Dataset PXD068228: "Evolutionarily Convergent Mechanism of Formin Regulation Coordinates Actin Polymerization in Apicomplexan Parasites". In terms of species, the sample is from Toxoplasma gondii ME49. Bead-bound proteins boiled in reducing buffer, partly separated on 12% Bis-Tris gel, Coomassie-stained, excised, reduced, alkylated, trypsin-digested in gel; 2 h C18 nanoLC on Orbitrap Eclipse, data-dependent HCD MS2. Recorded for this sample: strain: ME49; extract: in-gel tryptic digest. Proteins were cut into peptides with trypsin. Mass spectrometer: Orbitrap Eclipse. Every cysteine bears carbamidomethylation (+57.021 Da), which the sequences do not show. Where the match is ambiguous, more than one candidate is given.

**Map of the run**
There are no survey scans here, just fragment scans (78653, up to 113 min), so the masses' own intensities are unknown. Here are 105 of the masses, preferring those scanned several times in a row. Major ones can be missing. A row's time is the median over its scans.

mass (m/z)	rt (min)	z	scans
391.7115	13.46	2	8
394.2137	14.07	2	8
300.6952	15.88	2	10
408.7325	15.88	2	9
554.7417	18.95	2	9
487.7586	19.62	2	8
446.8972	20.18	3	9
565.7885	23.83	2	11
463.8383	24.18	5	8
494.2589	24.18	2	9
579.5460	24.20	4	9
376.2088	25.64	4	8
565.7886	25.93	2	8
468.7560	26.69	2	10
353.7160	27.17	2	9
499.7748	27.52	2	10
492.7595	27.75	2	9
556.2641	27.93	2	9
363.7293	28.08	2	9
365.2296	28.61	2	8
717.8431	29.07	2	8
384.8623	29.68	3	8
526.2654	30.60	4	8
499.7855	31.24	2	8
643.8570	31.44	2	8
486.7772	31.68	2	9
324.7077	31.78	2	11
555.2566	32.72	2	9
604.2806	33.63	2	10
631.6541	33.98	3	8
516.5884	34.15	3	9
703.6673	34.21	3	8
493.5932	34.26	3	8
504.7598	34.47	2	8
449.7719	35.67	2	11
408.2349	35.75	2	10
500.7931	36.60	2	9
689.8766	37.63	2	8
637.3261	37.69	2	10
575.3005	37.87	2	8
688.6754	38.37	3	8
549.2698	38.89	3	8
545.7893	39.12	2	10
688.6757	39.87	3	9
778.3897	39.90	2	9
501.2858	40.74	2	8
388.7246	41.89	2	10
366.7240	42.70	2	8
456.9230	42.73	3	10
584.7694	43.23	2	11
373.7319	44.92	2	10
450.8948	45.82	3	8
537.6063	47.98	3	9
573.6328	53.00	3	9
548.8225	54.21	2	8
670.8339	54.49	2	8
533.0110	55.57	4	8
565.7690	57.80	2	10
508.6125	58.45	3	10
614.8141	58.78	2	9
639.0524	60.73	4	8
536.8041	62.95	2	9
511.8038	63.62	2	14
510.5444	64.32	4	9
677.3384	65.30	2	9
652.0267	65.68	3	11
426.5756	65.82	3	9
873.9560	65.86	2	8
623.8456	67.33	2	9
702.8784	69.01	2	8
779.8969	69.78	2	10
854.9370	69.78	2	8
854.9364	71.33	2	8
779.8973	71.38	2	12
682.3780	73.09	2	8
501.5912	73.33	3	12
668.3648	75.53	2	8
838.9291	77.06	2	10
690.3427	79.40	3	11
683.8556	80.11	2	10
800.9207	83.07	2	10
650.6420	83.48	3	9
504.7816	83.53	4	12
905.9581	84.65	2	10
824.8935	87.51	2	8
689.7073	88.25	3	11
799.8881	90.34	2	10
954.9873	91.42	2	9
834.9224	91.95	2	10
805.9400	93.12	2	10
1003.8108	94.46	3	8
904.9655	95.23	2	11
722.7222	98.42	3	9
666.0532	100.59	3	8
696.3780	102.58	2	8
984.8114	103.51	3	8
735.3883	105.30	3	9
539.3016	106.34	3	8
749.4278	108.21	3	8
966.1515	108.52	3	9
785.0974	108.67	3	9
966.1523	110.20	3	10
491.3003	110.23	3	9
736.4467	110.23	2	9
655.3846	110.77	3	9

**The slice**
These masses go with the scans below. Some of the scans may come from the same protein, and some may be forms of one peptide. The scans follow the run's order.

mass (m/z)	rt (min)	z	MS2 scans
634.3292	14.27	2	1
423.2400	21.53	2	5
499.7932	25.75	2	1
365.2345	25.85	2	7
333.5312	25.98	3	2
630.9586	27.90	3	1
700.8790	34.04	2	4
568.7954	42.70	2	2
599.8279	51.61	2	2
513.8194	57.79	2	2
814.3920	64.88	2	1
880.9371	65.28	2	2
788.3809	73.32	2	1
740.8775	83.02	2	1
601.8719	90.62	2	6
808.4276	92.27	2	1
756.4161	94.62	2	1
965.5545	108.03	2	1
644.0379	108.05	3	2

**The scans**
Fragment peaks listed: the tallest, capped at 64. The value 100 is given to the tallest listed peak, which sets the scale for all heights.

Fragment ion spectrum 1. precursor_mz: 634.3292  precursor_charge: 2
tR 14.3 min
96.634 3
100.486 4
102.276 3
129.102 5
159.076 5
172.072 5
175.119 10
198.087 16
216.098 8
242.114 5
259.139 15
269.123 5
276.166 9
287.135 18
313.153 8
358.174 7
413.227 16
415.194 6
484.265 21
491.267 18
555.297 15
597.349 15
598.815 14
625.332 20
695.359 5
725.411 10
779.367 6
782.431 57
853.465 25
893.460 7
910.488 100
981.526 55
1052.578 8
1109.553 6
Ions assigned:
m/z 159.076: b2+
m/z 175.119: y1+
m/z 198.087: b3-H2O+
m/z 216.098: b3+
m/z 259.139: y2-NH3+
m/z 269.123: b4-H2O+
m/z 276.166: y2+
m/z 287.135: b4+
m/z 358.174: b5+
m/z 413.227: y3+
m/z 415.194: b6+
m/z 484.265: y4+
m/z 491.267: y10++
m/z 555.297: y12++
m/z 597.349: y5+
m/z 598.815: y13++
m/z 625.332: precursor-H2O++
m/z 725.411: y6+
m/z 782.431: y7+
m/z 853.465: y8+
m/z 893.460: y9-NH3+
m/z 910.488: y9+
m/z 981.526: y10+
m/z 1052.578: y11+
Match: ASGAAGAGQLAHTR
Conf.: near certain

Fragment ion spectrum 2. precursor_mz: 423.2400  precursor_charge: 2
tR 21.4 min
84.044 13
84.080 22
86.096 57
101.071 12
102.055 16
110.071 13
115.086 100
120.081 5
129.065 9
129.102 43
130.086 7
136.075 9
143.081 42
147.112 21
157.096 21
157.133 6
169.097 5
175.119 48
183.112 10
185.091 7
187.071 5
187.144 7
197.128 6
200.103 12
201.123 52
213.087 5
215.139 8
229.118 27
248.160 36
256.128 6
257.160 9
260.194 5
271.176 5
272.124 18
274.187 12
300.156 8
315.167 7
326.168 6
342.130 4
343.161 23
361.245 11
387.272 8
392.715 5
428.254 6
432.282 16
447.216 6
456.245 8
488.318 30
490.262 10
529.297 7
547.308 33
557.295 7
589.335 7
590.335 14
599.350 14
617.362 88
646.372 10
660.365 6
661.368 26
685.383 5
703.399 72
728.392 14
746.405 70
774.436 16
Ions assigned:
m/z 84.080: imm(K-NH3)
m/z 86.096: imm(L/I)
m/z 115.086: a2+
m/z 129.102: y1-H2O+
m/z 130.086: y1-NH3+
m/z 143.081: b2+
m/z 147.112: y1+
m/z 200.103: b3+
m/z 248.160: y2+
m/z 272.124: int. GVD
m/z 300.156: int. DAL
m/z 343.161: int. AGVD
m/z 361.245: y3+
m/z 432.282: y4+
m/z 529.297: y5-H2O+
m/z 547.308: y5+
m/z 646.372: y6+
m/z 685.383: y7-H2O+
m/z 703.399: y7+
m/z 774.436: y8+
Match: AAGVDALTK
Conf.: near certain
Likely co-fragmented peptide: VEETLVR/2 at m/z 423.24, with y1+ 175.119, b2+ 229.118, y2+ 274.187, y3+ 387.272, y4+ 488.318, y5+ 617.362, y6+ 746.405

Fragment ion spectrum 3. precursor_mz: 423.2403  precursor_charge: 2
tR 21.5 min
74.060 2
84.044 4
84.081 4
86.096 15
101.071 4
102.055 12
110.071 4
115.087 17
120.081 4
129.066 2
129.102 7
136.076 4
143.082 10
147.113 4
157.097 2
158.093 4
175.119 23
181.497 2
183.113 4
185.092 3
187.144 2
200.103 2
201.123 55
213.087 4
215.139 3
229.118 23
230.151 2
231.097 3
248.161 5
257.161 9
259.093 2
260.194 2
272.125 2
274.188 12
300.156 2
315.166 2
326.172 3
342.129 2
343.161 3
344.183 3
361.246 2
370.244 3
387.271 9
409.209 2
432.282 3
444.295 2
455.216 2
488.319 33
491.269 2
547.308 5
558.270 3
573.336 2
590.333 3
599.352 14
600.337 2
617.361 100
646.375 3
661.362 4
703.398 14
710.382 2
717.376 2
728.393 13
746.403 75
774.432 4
Same precursor as scan 2 and at about the same time. Shared peaks include that scan's y1+, y2+, y3+, y4+, y5+, y6+, y7+ and y8+.
Ions assigned:
m/z 74.060: imm(T)
m/z 84.081: imm(K-NH3)
m/z 86.096: imm(L/I)
m/z 115.087: a2+
m/z 129.102: y1-H2O+
m/z 143.082: b2+
m/z 147.113: y1+
m/z 200.103: b3+
m/z 230.151: y2-H2O+
m/z 248.161: y2+
m/z 361.246: y3+
m/z 432.282: y4+
m/z 547.308: y5+
m/z 646.375: y6+
m/z 703.398: y7+
m/z 774.432: y8+
Match: AAGVDALTK
Conf.: very likely
Likely co-fragmented peptide: VEETLVR/2 at m/z 423.24, with y1+ 175.119, b2+ 229.118, y2+ 274.188, y3+ 387.271, y4+ 488.319, y5+ 617.361, y6+ 746.403

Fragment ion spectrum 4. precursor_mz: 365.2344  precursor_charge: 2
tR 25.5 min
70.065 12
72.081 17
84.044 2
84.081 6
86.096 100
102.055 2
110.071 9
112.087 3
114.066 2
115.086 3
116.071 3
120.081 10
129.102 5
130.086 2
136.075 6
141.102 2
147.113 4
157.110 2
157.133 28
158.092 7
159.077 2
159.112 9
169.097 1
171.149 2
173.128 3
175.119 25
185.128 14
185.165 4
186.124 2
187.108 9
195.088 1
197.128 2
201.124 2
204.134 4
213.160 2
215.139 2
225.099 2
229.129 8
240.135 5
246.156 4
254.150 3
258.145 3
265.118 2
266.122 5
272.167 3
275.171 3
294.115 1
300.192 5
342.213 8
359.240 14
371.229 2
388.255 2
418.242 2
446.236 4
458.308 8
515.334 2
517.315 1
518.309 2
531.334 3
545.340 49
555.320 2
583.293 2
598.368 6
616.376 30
Ions assigned:
m/z 72.081: imm(V)
m/z 86.096: imm(L/I)
m/z 112.087: imm(R-NH3)
m/z 157.110: y1-H2O+
m/z 157.133: a2+
m/z 158.092: y1-NH3+
m/z 159.077: int. AS
m/z 159.112: int. SV-CO
m/z 169.097: int. SV-H2O
m/z 175.119: y1+
m/z 185.128: b2+
m/z 185.165: int. VL-CO
m/z 187.108: int. SV
m/z 213.160: int. VL
m/z 229.129: y2-NH3+
m/z 240.135: int. ASV-H2O
m/z 246.156: y2+
m/z 254.150: b3-H2O+
m/z 258.145: int. ASV
m/z 300.192: int. SVL
m/z 342.213: y3-NH3+
m/z 359.240: y3+
m/z 371.229: b4+
m/z 458.308: y4+
m/z 545.340: y5+
m/z 598.368: y6-H2O+
m/z 616.376: y6+
Match: LASVLAR
Conf.: near certain

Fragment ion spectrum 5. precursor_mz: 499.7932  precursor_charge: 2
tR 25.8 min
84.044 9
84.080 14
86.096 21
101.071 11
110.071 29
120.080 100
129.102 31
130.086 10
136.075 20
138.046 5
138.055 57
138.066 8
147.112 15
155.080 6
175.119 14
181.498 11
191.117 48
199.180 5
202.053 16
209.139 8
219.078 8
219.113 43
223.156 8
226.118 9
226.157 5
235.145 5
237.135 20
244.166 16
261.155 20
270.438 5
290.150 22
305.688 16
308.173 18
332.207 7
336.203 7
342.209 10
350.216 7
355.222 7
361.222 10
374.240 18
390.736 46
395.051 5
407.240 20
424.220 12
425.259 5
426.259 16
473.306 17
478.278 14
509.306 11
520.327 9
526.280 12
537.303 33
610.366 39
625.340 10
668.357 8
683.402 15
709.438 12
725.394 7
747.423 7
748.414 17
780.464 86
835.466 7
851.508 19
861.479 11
Ions assigned:
m/z 84.080: imm(K-NH3)
m/z 86.096: imm(L/I)
m/z 110.071: imm(H)
m/z 120.080: imm(F)
m/z 129.102: y1-H2O+
m/z 130.086: y1-NH3+
m/z 147.112: y1+
m/z 191.117: a2+
m/z 209.139: int. VH-CO
m/z 219.113: b2+
m/z 237.135: int. VH
m/z 261.155: y2+
m/z 290.150: b3+
m/z 305.688: y5++
m/z 308.173: int. AVH
m/z 336.203: int. VHV
m/z 350.216: int. HVI
m/z 355.222: y6++
m/z 374.240: y3+
m/z 390.736: y7++
m/z 407.240: int. AVHV
m/z 426.259: y8++
m/z 473.306: y4+
m/z 526.280: b5+
m/z 610.366: y5+
m/z 625.340: b6+
m/z 709.438: y6+
m/z 780.464: y7+
m/z 851.508: y8+
Match: FAAVHVINK
Conf.: near certain

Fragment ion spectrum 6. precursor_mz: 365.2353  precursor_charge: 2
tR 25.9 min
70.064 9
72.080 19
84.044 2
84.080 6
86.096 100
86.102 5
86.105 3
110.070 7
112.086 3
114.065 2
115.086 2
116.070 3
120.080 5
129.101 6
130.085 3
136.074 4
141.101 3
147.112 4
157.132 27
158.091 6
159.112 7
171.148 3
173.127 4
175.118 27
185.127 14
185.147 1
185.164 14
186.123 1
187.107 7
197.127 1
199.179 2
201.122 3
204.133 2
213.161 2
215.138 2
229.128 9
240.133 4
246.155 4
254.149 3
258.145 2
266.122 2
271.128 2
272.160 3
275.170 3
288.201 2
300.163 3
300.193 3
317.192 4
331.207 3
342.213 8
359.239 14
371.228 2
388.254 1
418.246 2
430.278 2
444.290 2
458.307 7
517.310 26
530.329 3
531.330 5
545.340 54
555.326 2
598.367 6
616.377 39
The same precursor as scan 4 and at about the same time. Recurring here: scan 4's b2+, b4+, y1+, y2+, y3+, y4+, y5+ and y6+.
Ions assigned:
m/z 72.080: imm(V)
m/z 86.096: imm(L/I)
m/z 112.086: imm(R-NH3)
m/z 157.132: a2+
m/z 158.091: y1-NH3+
m/z 159.112: int. SV-CO
m/z 175.118: y1+
m/z 185.127: b2+
m/z 185.164: int. VL-CO
m/z 187.107: int. SV
m/z 213.161: int. VL
m/z 229.128: y2-NH3+
m/z 240.133: int. ASV-H2O
m/z 246.155: y2+
m/z 254.149: b3-H2O+
m/z 258.145: int. ASV
m/z 272.160: b3+
m/z 300.193: int. SVL
m/z 342.213: y3-NH3+
m/z 359.239: y3+
m/z 371.228: b4+
m/z 458.307: y4+
m/z 545.340: y5+
m/z 598.367: y6-H2O+
m/z 616.377: y6+
Match: LASVLAR
Conf.: near certain

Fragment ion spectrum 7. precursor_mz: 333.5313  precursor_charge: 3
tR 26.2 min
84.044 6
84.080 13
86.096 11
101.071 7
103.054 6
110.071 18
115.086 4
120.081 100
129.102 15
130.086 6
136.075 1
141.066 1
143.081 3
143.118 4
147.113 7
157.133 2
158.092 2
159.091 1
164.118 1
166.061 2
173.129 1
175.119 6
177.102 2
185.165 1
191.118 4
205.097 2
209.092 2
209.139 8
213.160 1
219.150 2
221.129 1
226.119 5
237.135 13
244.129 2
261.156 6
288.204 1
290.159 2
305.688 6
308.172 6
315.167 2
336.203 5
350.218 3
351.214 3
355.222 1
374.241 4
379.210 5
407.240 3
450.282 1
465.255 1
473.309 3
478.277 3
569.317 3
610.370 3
Same neutral mass as scan 5, in a different charge state and at about the same time. Shared peaks include that scan's y1+, y2+, y3+, y4+, y5+, y5++ and y6++.
Ions assigned:
m/z 84.080: imm(K-NH3)
m/z 86.096: imm(L/I)
m/z 110.071: imm(H)
m/z 115.086: int. AA-CO
m/z 120.081: imm(F)
m/z 129.102: y1-H2O+
m/z 130.086: y1-NH3+
m/z 143.081: int. AA
m/z 147.113: y1+
m/z 185.165: int. VI-CO
m/z 191.118: a2+
m/z 209.139: int. VH-CO
m/z 213.160: int. VI
m/z 237.135: int. VH
m/z 244.129: y2-NH3+
m/z 261.156: y2+
m/z 305.688: y5++
m/z 308.172: int. AVH
m/z 336.203: int. VHV
m/z 350.218: int. HVI
m/z 355.222: y6++
m/z 374.241: y3+
m/z 379.210: int. AAVH
m/z 407.240: int. AVHV
m/z 473.309: y4+
m/z 610.370: y5+
Match: FAAVHVINK
Conf.: near certain

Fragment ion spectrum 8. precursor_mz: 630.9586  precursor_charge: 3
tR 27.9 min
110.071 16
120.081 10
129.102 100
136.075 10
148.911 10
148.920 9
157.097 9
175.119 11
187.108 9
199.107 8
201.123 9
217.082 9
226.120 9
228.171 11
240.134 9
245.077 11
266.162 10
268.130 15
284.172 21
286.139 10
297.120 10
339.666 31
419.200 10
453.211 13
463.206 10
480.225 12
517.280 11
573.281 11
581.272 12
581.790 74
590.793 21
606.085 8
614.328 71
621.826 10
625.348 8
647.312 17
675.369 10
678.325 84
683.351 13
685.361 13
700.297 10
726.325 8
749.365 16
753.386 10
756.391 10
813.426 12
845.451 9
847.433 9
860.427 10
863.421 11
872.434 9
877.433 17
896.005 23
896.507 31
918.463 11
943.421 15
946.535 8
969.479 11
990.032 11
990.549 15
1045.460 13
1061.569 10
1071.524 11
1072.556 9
Ions assigned:
m/z 175.119: y1+
m/z 240.134: int. AAP
m/z 297.120: b3-H2O+
m/z 339.666: y6++
m/z 453.211: b5-H2O+
m/z 463.206: y4-NH3+
m/z 480.225: y4+
m/z 581.272: y5+
m/z 614.328: y6-CH4SO+
m/z 678.325: y6+
m/z 685.361: y7-CH4SO+
m/z 700.297: b8+
m/z 749.365: y7+
m/z 813.426: y9-CH4SO+
m/z 877.433: y9+
m/z 943.421: b11+
Match: EGQGVDGGVSGAGAAPTAM[Oxidation]SR
Conf.: very likely

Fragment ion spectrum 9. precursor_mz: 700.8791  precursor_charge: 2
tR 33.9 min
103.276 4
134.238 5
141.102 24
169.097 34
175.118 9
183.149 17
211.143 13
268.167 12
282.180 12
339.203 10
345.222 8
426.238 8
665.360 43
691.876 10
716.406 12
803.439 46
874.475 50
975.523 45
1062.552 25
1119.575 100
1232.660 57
Ions assigned:
m/z 141.102: a2+
m/z 169.097: b2+
m/z 175.118: y1+
m/z 183.149: int. PL-CO
m/z 211.143: int. PL
m/z 268.167: int. PLG
m/z 282.180: b3+
m/z 339.203: b4+
m/z 345.222: y3+
m/z 426.238: b5+
m/z 665.360: y14++
m/z 691.876: precursor-H2O++
m/z 716.406: y7+
m/z 803.439: y8+
m/z 874.475: y9+
m/z 975.523: y10+
m/z 1062.552: y11+
m/z 1119.575: y12+
m/z 1232.660: y13+
Match: APLGSTASSNAVAVR
Conf.: near certain

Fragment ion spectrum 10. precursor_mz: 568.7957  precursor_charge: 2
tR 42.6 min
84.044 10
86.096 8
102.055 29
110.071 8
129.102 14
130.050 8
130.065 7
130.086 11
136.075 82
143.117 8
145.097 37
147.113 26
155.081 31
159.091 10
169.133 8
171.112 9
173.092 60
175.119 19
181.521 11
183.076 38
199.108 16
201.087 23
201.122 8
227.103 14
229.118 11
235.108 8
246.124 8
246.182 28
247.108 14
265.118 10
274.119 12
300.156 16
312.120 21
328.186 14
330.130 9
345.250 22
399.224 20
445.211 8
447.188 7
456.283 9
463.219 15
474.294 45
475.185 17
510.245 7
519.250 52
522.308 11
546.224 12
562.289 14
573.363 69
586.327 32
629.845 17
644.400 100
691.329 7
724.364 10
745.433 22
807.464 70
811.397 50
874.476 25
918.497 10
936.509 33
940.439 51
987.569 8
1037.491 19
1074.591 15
Ions assigned:
m/z 84.044: imm(E-H2O)
m/z 102.055: a1+
m/z 129.102: y1-H2O+
m/z 130.086: y1-NH3+
m/z 136.075: imm(Y)
m/z 143.117: int. AV-CO
m/z 147.113: y1+
m/z 171.112: int. AV
m/z 173.092: a2+
m/z 183.076: b2-H2O+
m/z 201.087: b2+
m/z 201.122: int. VE-CO
m/z 229.118: int. VE
m/z 235.108: int. YA
m/z 246.182: y2+
m/z 300.156: int. AVE
m/z 312.120: b3-H2O+
m/z 328.186: int. VEV
m/z 330.130: b3+
m/z 345.250: y3+
m/z 399.224: int. AVEV
m/z 456.283: y4-H2O+
m/z 463.219: int. EYAV
m/z 474.294: y4+
m/z 475.185: b4-H2O+
m/z 546.224: b5-H2O+
m/z 573.363: y5+
m/z 644.400: y6+
m/z 807.464: y7+
m/z 918.497: y8-H2O+
m/z 936.509: y8+
Match: EAEYAVEVVK
Conf.: near certain

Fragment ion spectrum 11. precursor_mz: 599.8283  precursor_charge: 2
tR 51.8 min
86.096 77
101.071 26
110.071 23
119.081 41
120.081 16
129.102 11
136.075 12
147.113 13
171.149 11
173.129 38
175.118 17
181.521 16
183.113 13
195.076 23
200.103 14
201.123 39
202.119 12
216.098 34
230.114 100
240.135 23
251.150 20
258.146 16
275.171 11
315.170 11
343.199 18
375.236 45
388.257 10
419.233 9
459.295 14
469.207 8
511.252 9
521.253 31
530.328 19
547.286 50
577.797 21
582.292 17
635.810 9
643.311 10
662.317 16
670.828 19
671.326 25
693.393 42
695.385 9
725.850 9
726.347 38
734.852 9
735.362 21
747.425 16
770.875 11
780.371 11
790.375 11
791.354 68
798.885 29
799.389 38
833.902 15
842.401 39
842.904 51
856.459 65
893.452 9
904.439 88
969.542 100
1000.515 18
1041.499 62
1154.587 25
Ions assigned:
m/z 86.096: imm(L/I)
m/z 101.071: imm(Q)
m/z 129.102: y1-H2O+
m/z 136.075: imm(Y)
m/z 147.113: y1+
m/z 202.119: a2+
m/z 230.114: b2+
m/z 258.146: y2-NH3+
m/z 275.171: y2+
m/z 343.199: b3+
m/z 388.257: y3+
m/z 459.295: y4+
m/z 469.207: int. YYAA
m/z 511.252: int. LYYA
m/z 530.328: y5+
m/z 693.393: y6+
m/z 856.459: y7+
m/z 969.542: y8+
Match: TQLYYAALQK
Conf.: near certain

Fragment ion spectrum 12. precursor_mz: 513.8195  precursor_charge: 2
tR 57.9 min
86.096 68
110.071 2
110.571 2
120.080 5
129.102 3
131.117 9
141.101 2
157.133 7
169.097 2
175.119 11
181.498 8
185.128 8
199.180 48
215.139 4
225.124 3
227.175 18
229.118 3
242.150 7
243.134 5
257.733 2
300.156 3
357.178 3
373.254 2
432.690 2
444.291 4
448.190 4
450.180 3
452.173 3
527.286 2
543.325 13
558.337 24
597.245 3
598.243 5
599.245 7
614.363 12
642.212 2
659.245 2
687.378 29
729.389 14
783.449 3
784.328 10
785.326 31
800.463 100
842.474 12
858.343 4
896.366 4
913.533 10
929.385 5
Ions assigned:
m/z 86.096: imm(L/I)
m/z 175.119: y1+
m/z 199.180: a2+
m/z 215.139: int. LE-CO
m/z 225.124: int. LE-H2O
m/z 227.175: b2+
m/z 243.134: int. LE
m/z 357.178: int. LEN
m/z 373.254: y3+
m/z 444.291: y4+
m/z 558.337: y5+
m/z 687.378: y6+
m/z 800.463: y7+
Match: LILENAVVR
Conf.: near certain

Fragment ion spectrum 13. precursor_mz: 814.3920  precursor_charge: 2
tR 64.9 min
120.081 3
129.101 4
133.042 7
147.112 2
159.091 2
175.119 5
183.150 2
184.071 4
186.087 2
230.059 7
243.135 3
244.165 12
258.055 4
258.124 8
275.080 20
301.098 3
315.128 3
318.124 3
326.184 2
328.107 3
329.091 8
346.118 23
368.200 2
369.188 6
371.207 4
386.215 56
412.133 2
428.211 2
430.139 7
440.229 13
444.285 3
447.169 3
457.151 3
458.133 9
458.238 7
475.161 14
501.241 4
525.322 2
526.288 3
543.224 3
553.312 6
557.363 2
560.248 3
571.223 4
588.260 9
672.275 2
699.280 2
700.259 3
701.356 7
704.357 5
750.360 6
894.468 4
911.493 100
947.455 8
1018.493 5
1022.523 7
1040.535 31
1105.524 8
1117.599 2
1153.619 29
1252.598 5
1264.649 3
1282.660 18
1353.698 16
Ions assigned:
m/z 133.042: a1+
m/z 175.119: y1+
m/z 186.087: int. NA
m/z 243.135: int. EL
m/z 258.055: b2-NH3+
m/z 275.080: b2+
m/z 315.128: int. NAE
m/z 318.124: a3+
m/z 328.107: b3-H2O+
m/z 329.091: b3-NH3+
m/z 346.118: b3+
m/z 369.188: y3-NH3+
m/z 386.215: y3+
m/z 428.211: int. NAEL
m/z 457.151: b4-H2O+
m/z 458.133: b4-NH3+
m/z 475.161: b4+
m/z 501.241: y4+
m/z 526.288: int. PLLSD
m/z 571.223: b5-NH3+
m/z 699.280: b6-H2O+
m/z 700.259: b6-NH3+
m/z 701.356: y6+
m/z 894.468: y8-NH3+
m/z 911.493: y8+
m/z 1022.523: y9-H2O+
m/z 1040.535: y9+
m/z 1153.619: y10+
m/z 1264.649: y11-H2O+
m/z 1282.660: y11+
m/z 1353.698: y12+
Match: CNAELEPLLSDPNR
Conf.: near certain

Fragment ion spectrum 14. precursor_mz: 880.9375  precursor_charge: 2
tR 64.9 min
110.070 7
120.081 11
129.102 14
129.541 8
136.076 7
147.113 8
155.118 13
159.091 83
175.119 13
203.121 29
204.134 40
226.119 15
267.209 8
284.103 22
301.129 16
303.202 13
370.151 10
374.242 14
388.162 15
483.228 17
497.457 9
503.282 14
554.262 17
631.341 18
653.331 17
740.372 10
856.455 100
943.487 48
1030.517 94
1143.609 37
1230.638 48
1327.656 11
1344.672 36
Ions assigned:
m/z 129.102: y1-H2O+
m/z 147.113: y1+
m/z 159.091: imm(W)
m/z 203.121: a2+
m/z 204.134: y2+
m/z 226.119: int. PQ
m/z 301.129: int. WN
m/z 303.202: y3+
m/z 370.151: int. WNS-H2O
m/z 374.242: y4+
m/z 388.162: int. WNS
m/z 503.282: y5+
m/z 631.341: y7+
m/z 856.455: y9+
m/z 943.487: y10+
m/z 1030.517: y11+
m/z 1143.609: y12+
m/z 1230.638: y13+
m/z 1327.656: y14-NH3+
m/z 1344.672: y14+
Match: VMWNSLSSPQGAEAVGK
Conf.: near certain

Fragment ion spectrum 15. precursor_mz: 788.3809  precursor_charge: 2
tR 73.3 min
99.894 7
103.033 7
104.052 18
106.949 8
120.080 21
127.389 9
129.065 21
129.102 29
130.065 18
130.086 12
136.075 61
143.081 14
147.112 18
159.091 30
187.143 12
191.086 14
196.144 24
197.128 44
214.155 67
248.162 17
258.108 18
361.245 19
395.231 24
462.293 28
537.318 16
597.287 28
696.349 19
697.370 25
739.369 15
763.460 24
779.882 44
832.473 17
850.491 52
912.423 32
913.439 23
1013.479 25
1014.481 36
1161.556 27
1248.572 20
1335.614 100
Ions assigned:
m/z 120.080: imm(F)
m/z 129.102: y1-H2O+
m/z 130.086: y1-NH3+
m/z 147.112: y1+
m/z 214.155: a2+
m/z 395.231: y3+
m/z 597.287: y5+
m/z 696.349: y6+
m/z 779.882: precursor-NH3++
m/z 912.423: y8+
m/z 1013.479: y9+
Match: QISSFTSEVSDTFK
Conf.: very likely

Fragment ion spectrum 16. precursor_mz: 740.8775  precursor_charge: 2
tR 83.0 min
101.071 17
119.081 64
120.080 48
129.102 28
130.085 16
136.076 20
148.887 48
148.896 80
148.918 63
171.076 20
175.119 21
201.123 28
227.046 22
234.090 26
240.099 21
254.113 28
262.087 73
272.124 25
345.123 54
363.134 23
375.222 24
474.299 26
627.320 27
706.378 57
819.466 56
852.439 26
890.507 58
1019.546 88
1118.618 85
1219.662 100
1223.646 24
Ions assigned:
m/z 129.102: y1-H2O+
m/z 130.085: y1-NH3+
m/z 201.123: int. TV
m/z 234.090: a2+
m/z 262.087: b2+
m/z 345.123: b3-H2O+
m/z 363.134: b3+
m/z 375.222: y3+
m/z 474.299: y4+
m/z 706.378: y6+
m/z 819.466: y7+
m/z 890.507: y8+
m/z 1019.546: y9+
m/z 1118.618: y10+
m/z 1219.662: y11+
Match: TCTVEALMTVVEK
Conf.: very likely

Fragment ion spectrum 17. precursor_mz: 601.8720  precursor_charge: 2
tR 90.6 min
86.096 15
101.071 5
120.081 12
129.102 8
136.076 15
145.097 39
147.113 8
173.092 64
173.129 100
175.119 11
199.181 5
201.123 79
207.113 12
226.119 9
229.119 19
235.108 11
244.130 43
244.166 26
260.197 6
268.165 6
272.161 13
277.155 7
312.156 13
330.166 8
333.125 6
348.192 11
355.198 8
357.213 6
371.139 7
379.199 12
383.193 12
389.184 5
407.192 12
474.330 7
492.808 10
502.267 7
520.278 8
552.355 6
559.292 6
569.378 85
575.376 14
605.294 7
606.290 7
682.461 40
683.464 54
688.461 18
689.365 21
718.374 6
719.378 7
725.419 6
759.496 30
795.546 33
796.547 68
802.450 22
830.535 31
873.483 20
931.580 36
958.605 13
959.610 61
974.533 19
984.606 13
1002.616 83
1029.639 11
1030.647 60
Ions assigned:
m/z 86.096: imm(L/I)
m/z 129.102: y1-H2O+
m/z 147.113: y1+
m/z 173.129: a2+
m/z 201.123: b2+
m/z 226.119: int. ATA-H2O
m/z 244.130: int. ATA
m/z 244.166: a3+
m/z 260.197: y2+
m/z 272.161: b3+
m/z 355.198: b4-H2O+
m/z 357.213: int. IATA
m/z 474.330: y4+
m/z 492.808: y10-H2O++
m/z 575.376: y5+
m/z 688.461: y6+
m/z 759.496: y7+
m/z 830.535: y8+
m/z 931.580: y9+
m/z 984.606: y10-H2O+
m/z 1002.616: y10+
Match: SIATAALTTLLK
Conf.: near certain

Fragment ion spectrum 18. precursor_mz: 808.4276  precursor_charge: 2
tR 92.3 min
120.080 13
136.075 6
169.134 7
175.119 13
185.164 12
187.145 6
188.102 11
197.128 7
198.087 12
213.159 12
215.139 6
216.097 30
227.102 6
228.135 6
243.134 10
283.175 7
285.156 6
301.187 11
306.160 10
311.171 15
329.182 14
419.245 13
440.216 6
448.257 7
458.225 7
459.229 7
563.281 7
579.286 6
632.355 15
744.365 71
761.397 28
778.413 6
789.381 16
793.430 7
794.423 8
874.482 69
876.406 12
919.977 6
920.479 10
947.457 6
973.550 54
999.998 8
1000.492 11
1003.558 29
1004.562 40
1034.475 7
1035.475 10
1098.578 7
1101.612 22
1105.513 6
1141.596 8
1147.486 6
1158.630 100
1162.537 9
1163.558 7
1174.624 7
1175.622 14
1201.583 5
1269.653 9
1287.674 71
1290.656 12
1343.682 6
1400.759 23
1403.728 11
Ions assigned:
m/z 175.119: y1+
m/z 185.164: int. VL-CO
m/z 187.145: int. TL-CO
m/z 188.102: a2+
m/z 197.128: int. TL-H2O
m/z 198.087: b2-H2O+
m/z 213.159: int. VL
m/z 215.139: int. TL
m/z 216.097: b2+
m/z 228.135: int. QV
m/z 243.134: int. LE
m/z 285.156: int. GQV
m/z 301.187: a3+
m/z 306.160: y2+
m/z 311.171: b3-H2O+
m/z 329.182: b3+
m/z 419.245: y3+
m/z 440.216: b4-H2O+
m/z 458.225: b4+
m/z 632.355: y5+
m/z 744.365: y6-NH3+
m/z 761.397: y6+
m/z 874.482: y7+
m/z 973.550: y8+
m/z 1101.612: y9+
m/z 1141.596: y10-NH3+
m/z 1158.630: y10+
m/z 1269.653: y11-H2O+
m/z 1287.674: y11+
m/z 1400.759: y12+
Match: NTLEGQVLENVLMR
Conf.: near certain
Likely co-fragmented peptide: GSGDDAPEASFLLGASASPEDFGPK/3 at m/z 808.04, with y4+ 448.257, y5+ 563.281, y7+ 789.381, y8+ 876.406, y10+ 1034.475, y11+ 1105.513, b12+ 1147.486, y12+ 1162.537

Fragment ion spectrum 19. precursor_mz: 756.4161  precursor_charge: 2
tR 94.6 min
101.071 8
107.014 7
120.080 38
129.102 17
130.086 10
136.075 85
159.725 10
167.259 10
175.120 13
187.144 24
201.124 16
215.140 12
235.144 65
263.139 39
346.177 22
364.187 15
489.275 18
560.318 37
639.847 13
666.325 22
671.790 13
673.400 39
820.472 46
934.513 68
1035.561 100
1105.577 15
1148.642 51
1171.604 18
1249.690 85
Ions assigned:
m/z 120.080: imm(F)
m/z 136.075: imm(Y)
m/z 175.120: y1+
m/z 187.144: int. TL-CO
m/z 201.124: int. VT
m/z 215.140: int. TL
m/z 235.144: a2+
m/z 263.139: b2+
m/z 346.177: b3-H2O+
m/z 364.187: b3+
m/z 489.275: y4+
m/z 560.318: y5+
m/z 673.400: y6+
m/z 820.472: y7+
m/z 934.513: y8+
m/z 1035.561: y9+
m/z 1148.642: y10+
m/z 1249.690: y11+
Match: YVTLTNFLASNLR
Conf.: near certain

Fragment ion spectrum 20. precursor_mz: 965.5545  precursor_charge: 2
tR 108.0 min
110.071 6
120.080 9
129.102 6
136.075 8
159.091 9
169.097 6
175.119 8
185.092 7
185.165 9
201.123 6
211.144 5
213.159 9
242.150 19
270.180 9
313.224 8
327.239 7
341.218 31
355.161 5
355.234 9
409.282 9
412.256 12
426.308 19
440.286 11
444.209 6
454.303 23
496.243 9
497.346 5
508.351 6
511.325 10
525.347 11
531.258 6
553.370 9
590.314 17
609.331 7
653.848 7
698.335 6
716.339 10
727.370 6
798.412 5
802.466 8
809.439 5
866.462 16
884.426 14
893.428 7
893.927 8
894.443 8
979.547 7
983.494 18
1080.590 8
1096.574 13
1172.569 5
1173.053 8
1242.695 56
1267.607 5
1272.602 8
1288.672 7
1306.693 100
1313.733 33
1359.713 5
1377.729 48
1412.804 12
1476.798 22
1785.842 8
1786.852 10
Ions assigned:
m/z 129.102: y1-H2O+
m/z 185.165: a2+
m/z 213.159: b2+
m/z 242.150: int. LAG
m/z 270.180: int. GLV
m/z 313.224: a4+
m/z 341.218: b4+
m/z 355.234: int. LAGL
m/z 426.308: a5+
m/z 454.303: b5+
m/z 496.243: y4+
m/z 553.370: b6+
m/z 609.331: y5+
m/z 653.848: y12++
m/z 802.466: y8-CH4SO+
m/z 809.439: y7+
m/z 866.462: y8+
m/z 979.547: y9+
m/z 1080.590: y10+
m/z 1242.695: y12-CH4SO+
m/z 1288.672: y12-H2O+
m/z 1306.693: y12+
m/z 1313.733: y13-CH4SO+
m/z 1359.713: y13-H2O+
m/z 1377.729: y13+
m/z 1412.804: y14-CH4SO+
m/z 1476.798: y14+
Match: VLAGLVAPETLGSLLM[Oxidation]TTK
Conf.: near certain

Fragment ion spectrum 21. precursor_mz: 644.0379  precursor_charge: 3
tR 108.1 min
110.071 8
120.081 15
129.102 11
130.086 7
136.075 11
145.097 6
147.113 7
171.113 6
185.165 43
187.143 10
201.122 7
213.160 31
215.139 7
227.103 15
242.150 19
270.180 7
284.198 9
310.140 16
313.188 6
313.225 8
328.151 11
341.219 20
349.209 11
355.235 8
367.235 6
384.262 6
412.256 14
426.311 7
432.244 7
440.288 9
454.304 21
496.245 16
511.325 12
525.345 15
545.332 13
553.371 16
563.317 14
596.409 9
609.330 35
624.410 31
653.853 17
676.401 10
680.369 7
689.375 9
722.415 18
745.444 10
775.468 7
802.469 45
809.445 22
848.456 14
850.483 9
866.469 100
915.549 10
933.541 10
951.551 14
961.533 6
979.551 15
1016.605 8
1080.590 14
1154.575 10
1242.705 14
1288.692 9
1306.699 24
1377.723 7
Same neutral mass as scan 20, at another charge and at about the same time. The peaks in common include that scan's y5+, y7+, y8+, y9+, y10+, y12+, y12++ and y13+.
Ions assigned:
m/z 129.102: y1-H2O+
m/z 130.086: y1-NH3+
m/z 147.113: y1+
m/z 171.113: int. GL
m/z 185.165: a2+
m/z 187.143: int. TL-CO
m/z 201.122: int. SL
m/z 213.160: b2+
m/z 215.139: int. TL
m/z 227.103: int. PE
m/z 242.150: int. LAG
m/z 270.180: int. GLV
m/z 284.198: b3+
m/z 310.140: int. PET-H2O
m/z 313.225: a4+
m/z 328.151: int. PET
m/z 341.219: b4+
m/z 349.209: y3+
m/z 355.235: int. LAGL
m/z 426.311: a5+
m/z 432.244: y4-CH4SO+
m/z 454.304: b5+
m/z 496.245: y4+
m/z 545.332: y5-CH4SO+
m/z 553.371: b6+
m/z 609.330: y5+
m/z 624.410: b7+
m/z 653.853: y12++
m/z 680.369: y13-H2O++
m/z 689.375: y13++
m/z 722.415: y6+
m/z 745.444: y7-CH4SO+
m/z 802.469: y8-CH4SO+
m/z 809.445: y7+
m/z 848.456: y8-H2O+
m/z 866.469: y8+
m/z 915.549: y9-CH4SO+
m/z 933.541: b10-H2O+
m/z 951.551: b10+
m/z 961.533: y9-H2O+
m/z 979.551: y9+
m/z 1016.605: y10-CH4SO+
m/z 1080.590: y10+
m/z 1242.705: y12-CH4SO+
m/z 1288.692: y12-H2O+
m/z 1306.699: y12+
m/z 1377.723: y13+
Match: VLAGLVAPETLGSLLM[Oxidation]TTK
Conf.: near certain
Likely co-fragmented peptide: TAESSLHSIVEVLSTLSR/3 at m/z 643.68, with y5+ 563.317, y6+ 676.401, y7+ 775.468, b11+ 1154.575

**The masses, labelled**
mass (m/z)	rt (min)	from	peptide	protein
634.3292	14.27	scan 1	ASGAAGAGQLAHTR	Coatomer subunit gamma (A0A125YNC3)
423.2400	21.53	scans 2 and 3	AAGVDALTK	Coatomer subunit gamma (A0A125YNC3)
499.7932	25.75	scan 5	FAAVHVINK	Coatomer subunit gamma (A0A125YNC3)
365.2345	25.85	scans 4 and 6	LASVLAR	Coatomer subunit gamma (A0A125YNC3)
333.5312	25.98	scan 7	FAAVHVINK	Coatomer subunit gamma (A0A125YNC3)
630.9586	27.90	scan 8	EGQGVDGGVSGAGAAPTAM[Oxidation]SR	Coatomer subunit gamma (A0A125YNC3)
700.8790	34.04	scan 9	APLGSTASSNAVAVR	Coatomer subunit gamma (A0A125YNC3)
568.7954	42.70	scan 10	EAEYAVEVVK	Coatomer subunit gamma (A0A125YNC3)
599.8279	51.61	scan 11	TQLYYAALQK	Coatomer subunit gamma (A0A125YNC3)
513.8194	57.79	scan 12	LILENAVVR	Coatomer subunit gamma (A0A125YNC3)
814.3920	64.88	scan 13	CNAELEPLLSDPNR	Coatomer subunit gamma (A0A125YNC3)
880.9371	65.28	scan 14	VMWNSLSSPQGAEAVGK	Coatomer subunit gamma (A0A125YNC3)
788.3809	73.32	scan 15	QISSFTSEVSDTFK	Coatomer subunit gamma (A0A125YNC3)
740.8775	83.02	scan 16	TCTVEALMTVVEK	Coatomer subunit gamma (A0A125YNC3)
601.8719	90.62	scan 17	SIATAALTTLLK	Coatomer subunit gamma (A0A125YNC3)
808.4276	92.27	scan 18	NTLEGQVLENVLMR	Coatomer subunit gamma (A0A125YNC3)
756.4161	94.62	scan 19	YVTLTNFLASNLR	Coatomer subunit gamma (A0A125YNC3)
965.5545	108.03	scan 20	VLAGLVAPETLGSLLM[Oxidation]TTK	Coatomer subunit gamma (A0A125YNC3)
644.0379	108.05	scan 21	VLAGLVAPETLGSLLM[Oxidation]TTK	Coatomer subunit gamma (A0A125YNC3)

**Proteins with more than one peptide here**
- Scans 1, 2, 3, 4, 5, 6, 7, 8, 9, 10, 11, 12, 13, 14, 15, 16, 17, 18, 19, 20 and 21: 17 peptides of Coatomer subunit gamma (TGME49_273370, A0A125YNC3). These scans cover residues 358-366, 373-405, 418-431, 449-461, 470-482, 535-552, 583-592, 696-709, 735-770, 780-798, 806-815, 830-843 and 941-957 of its 1044 residues.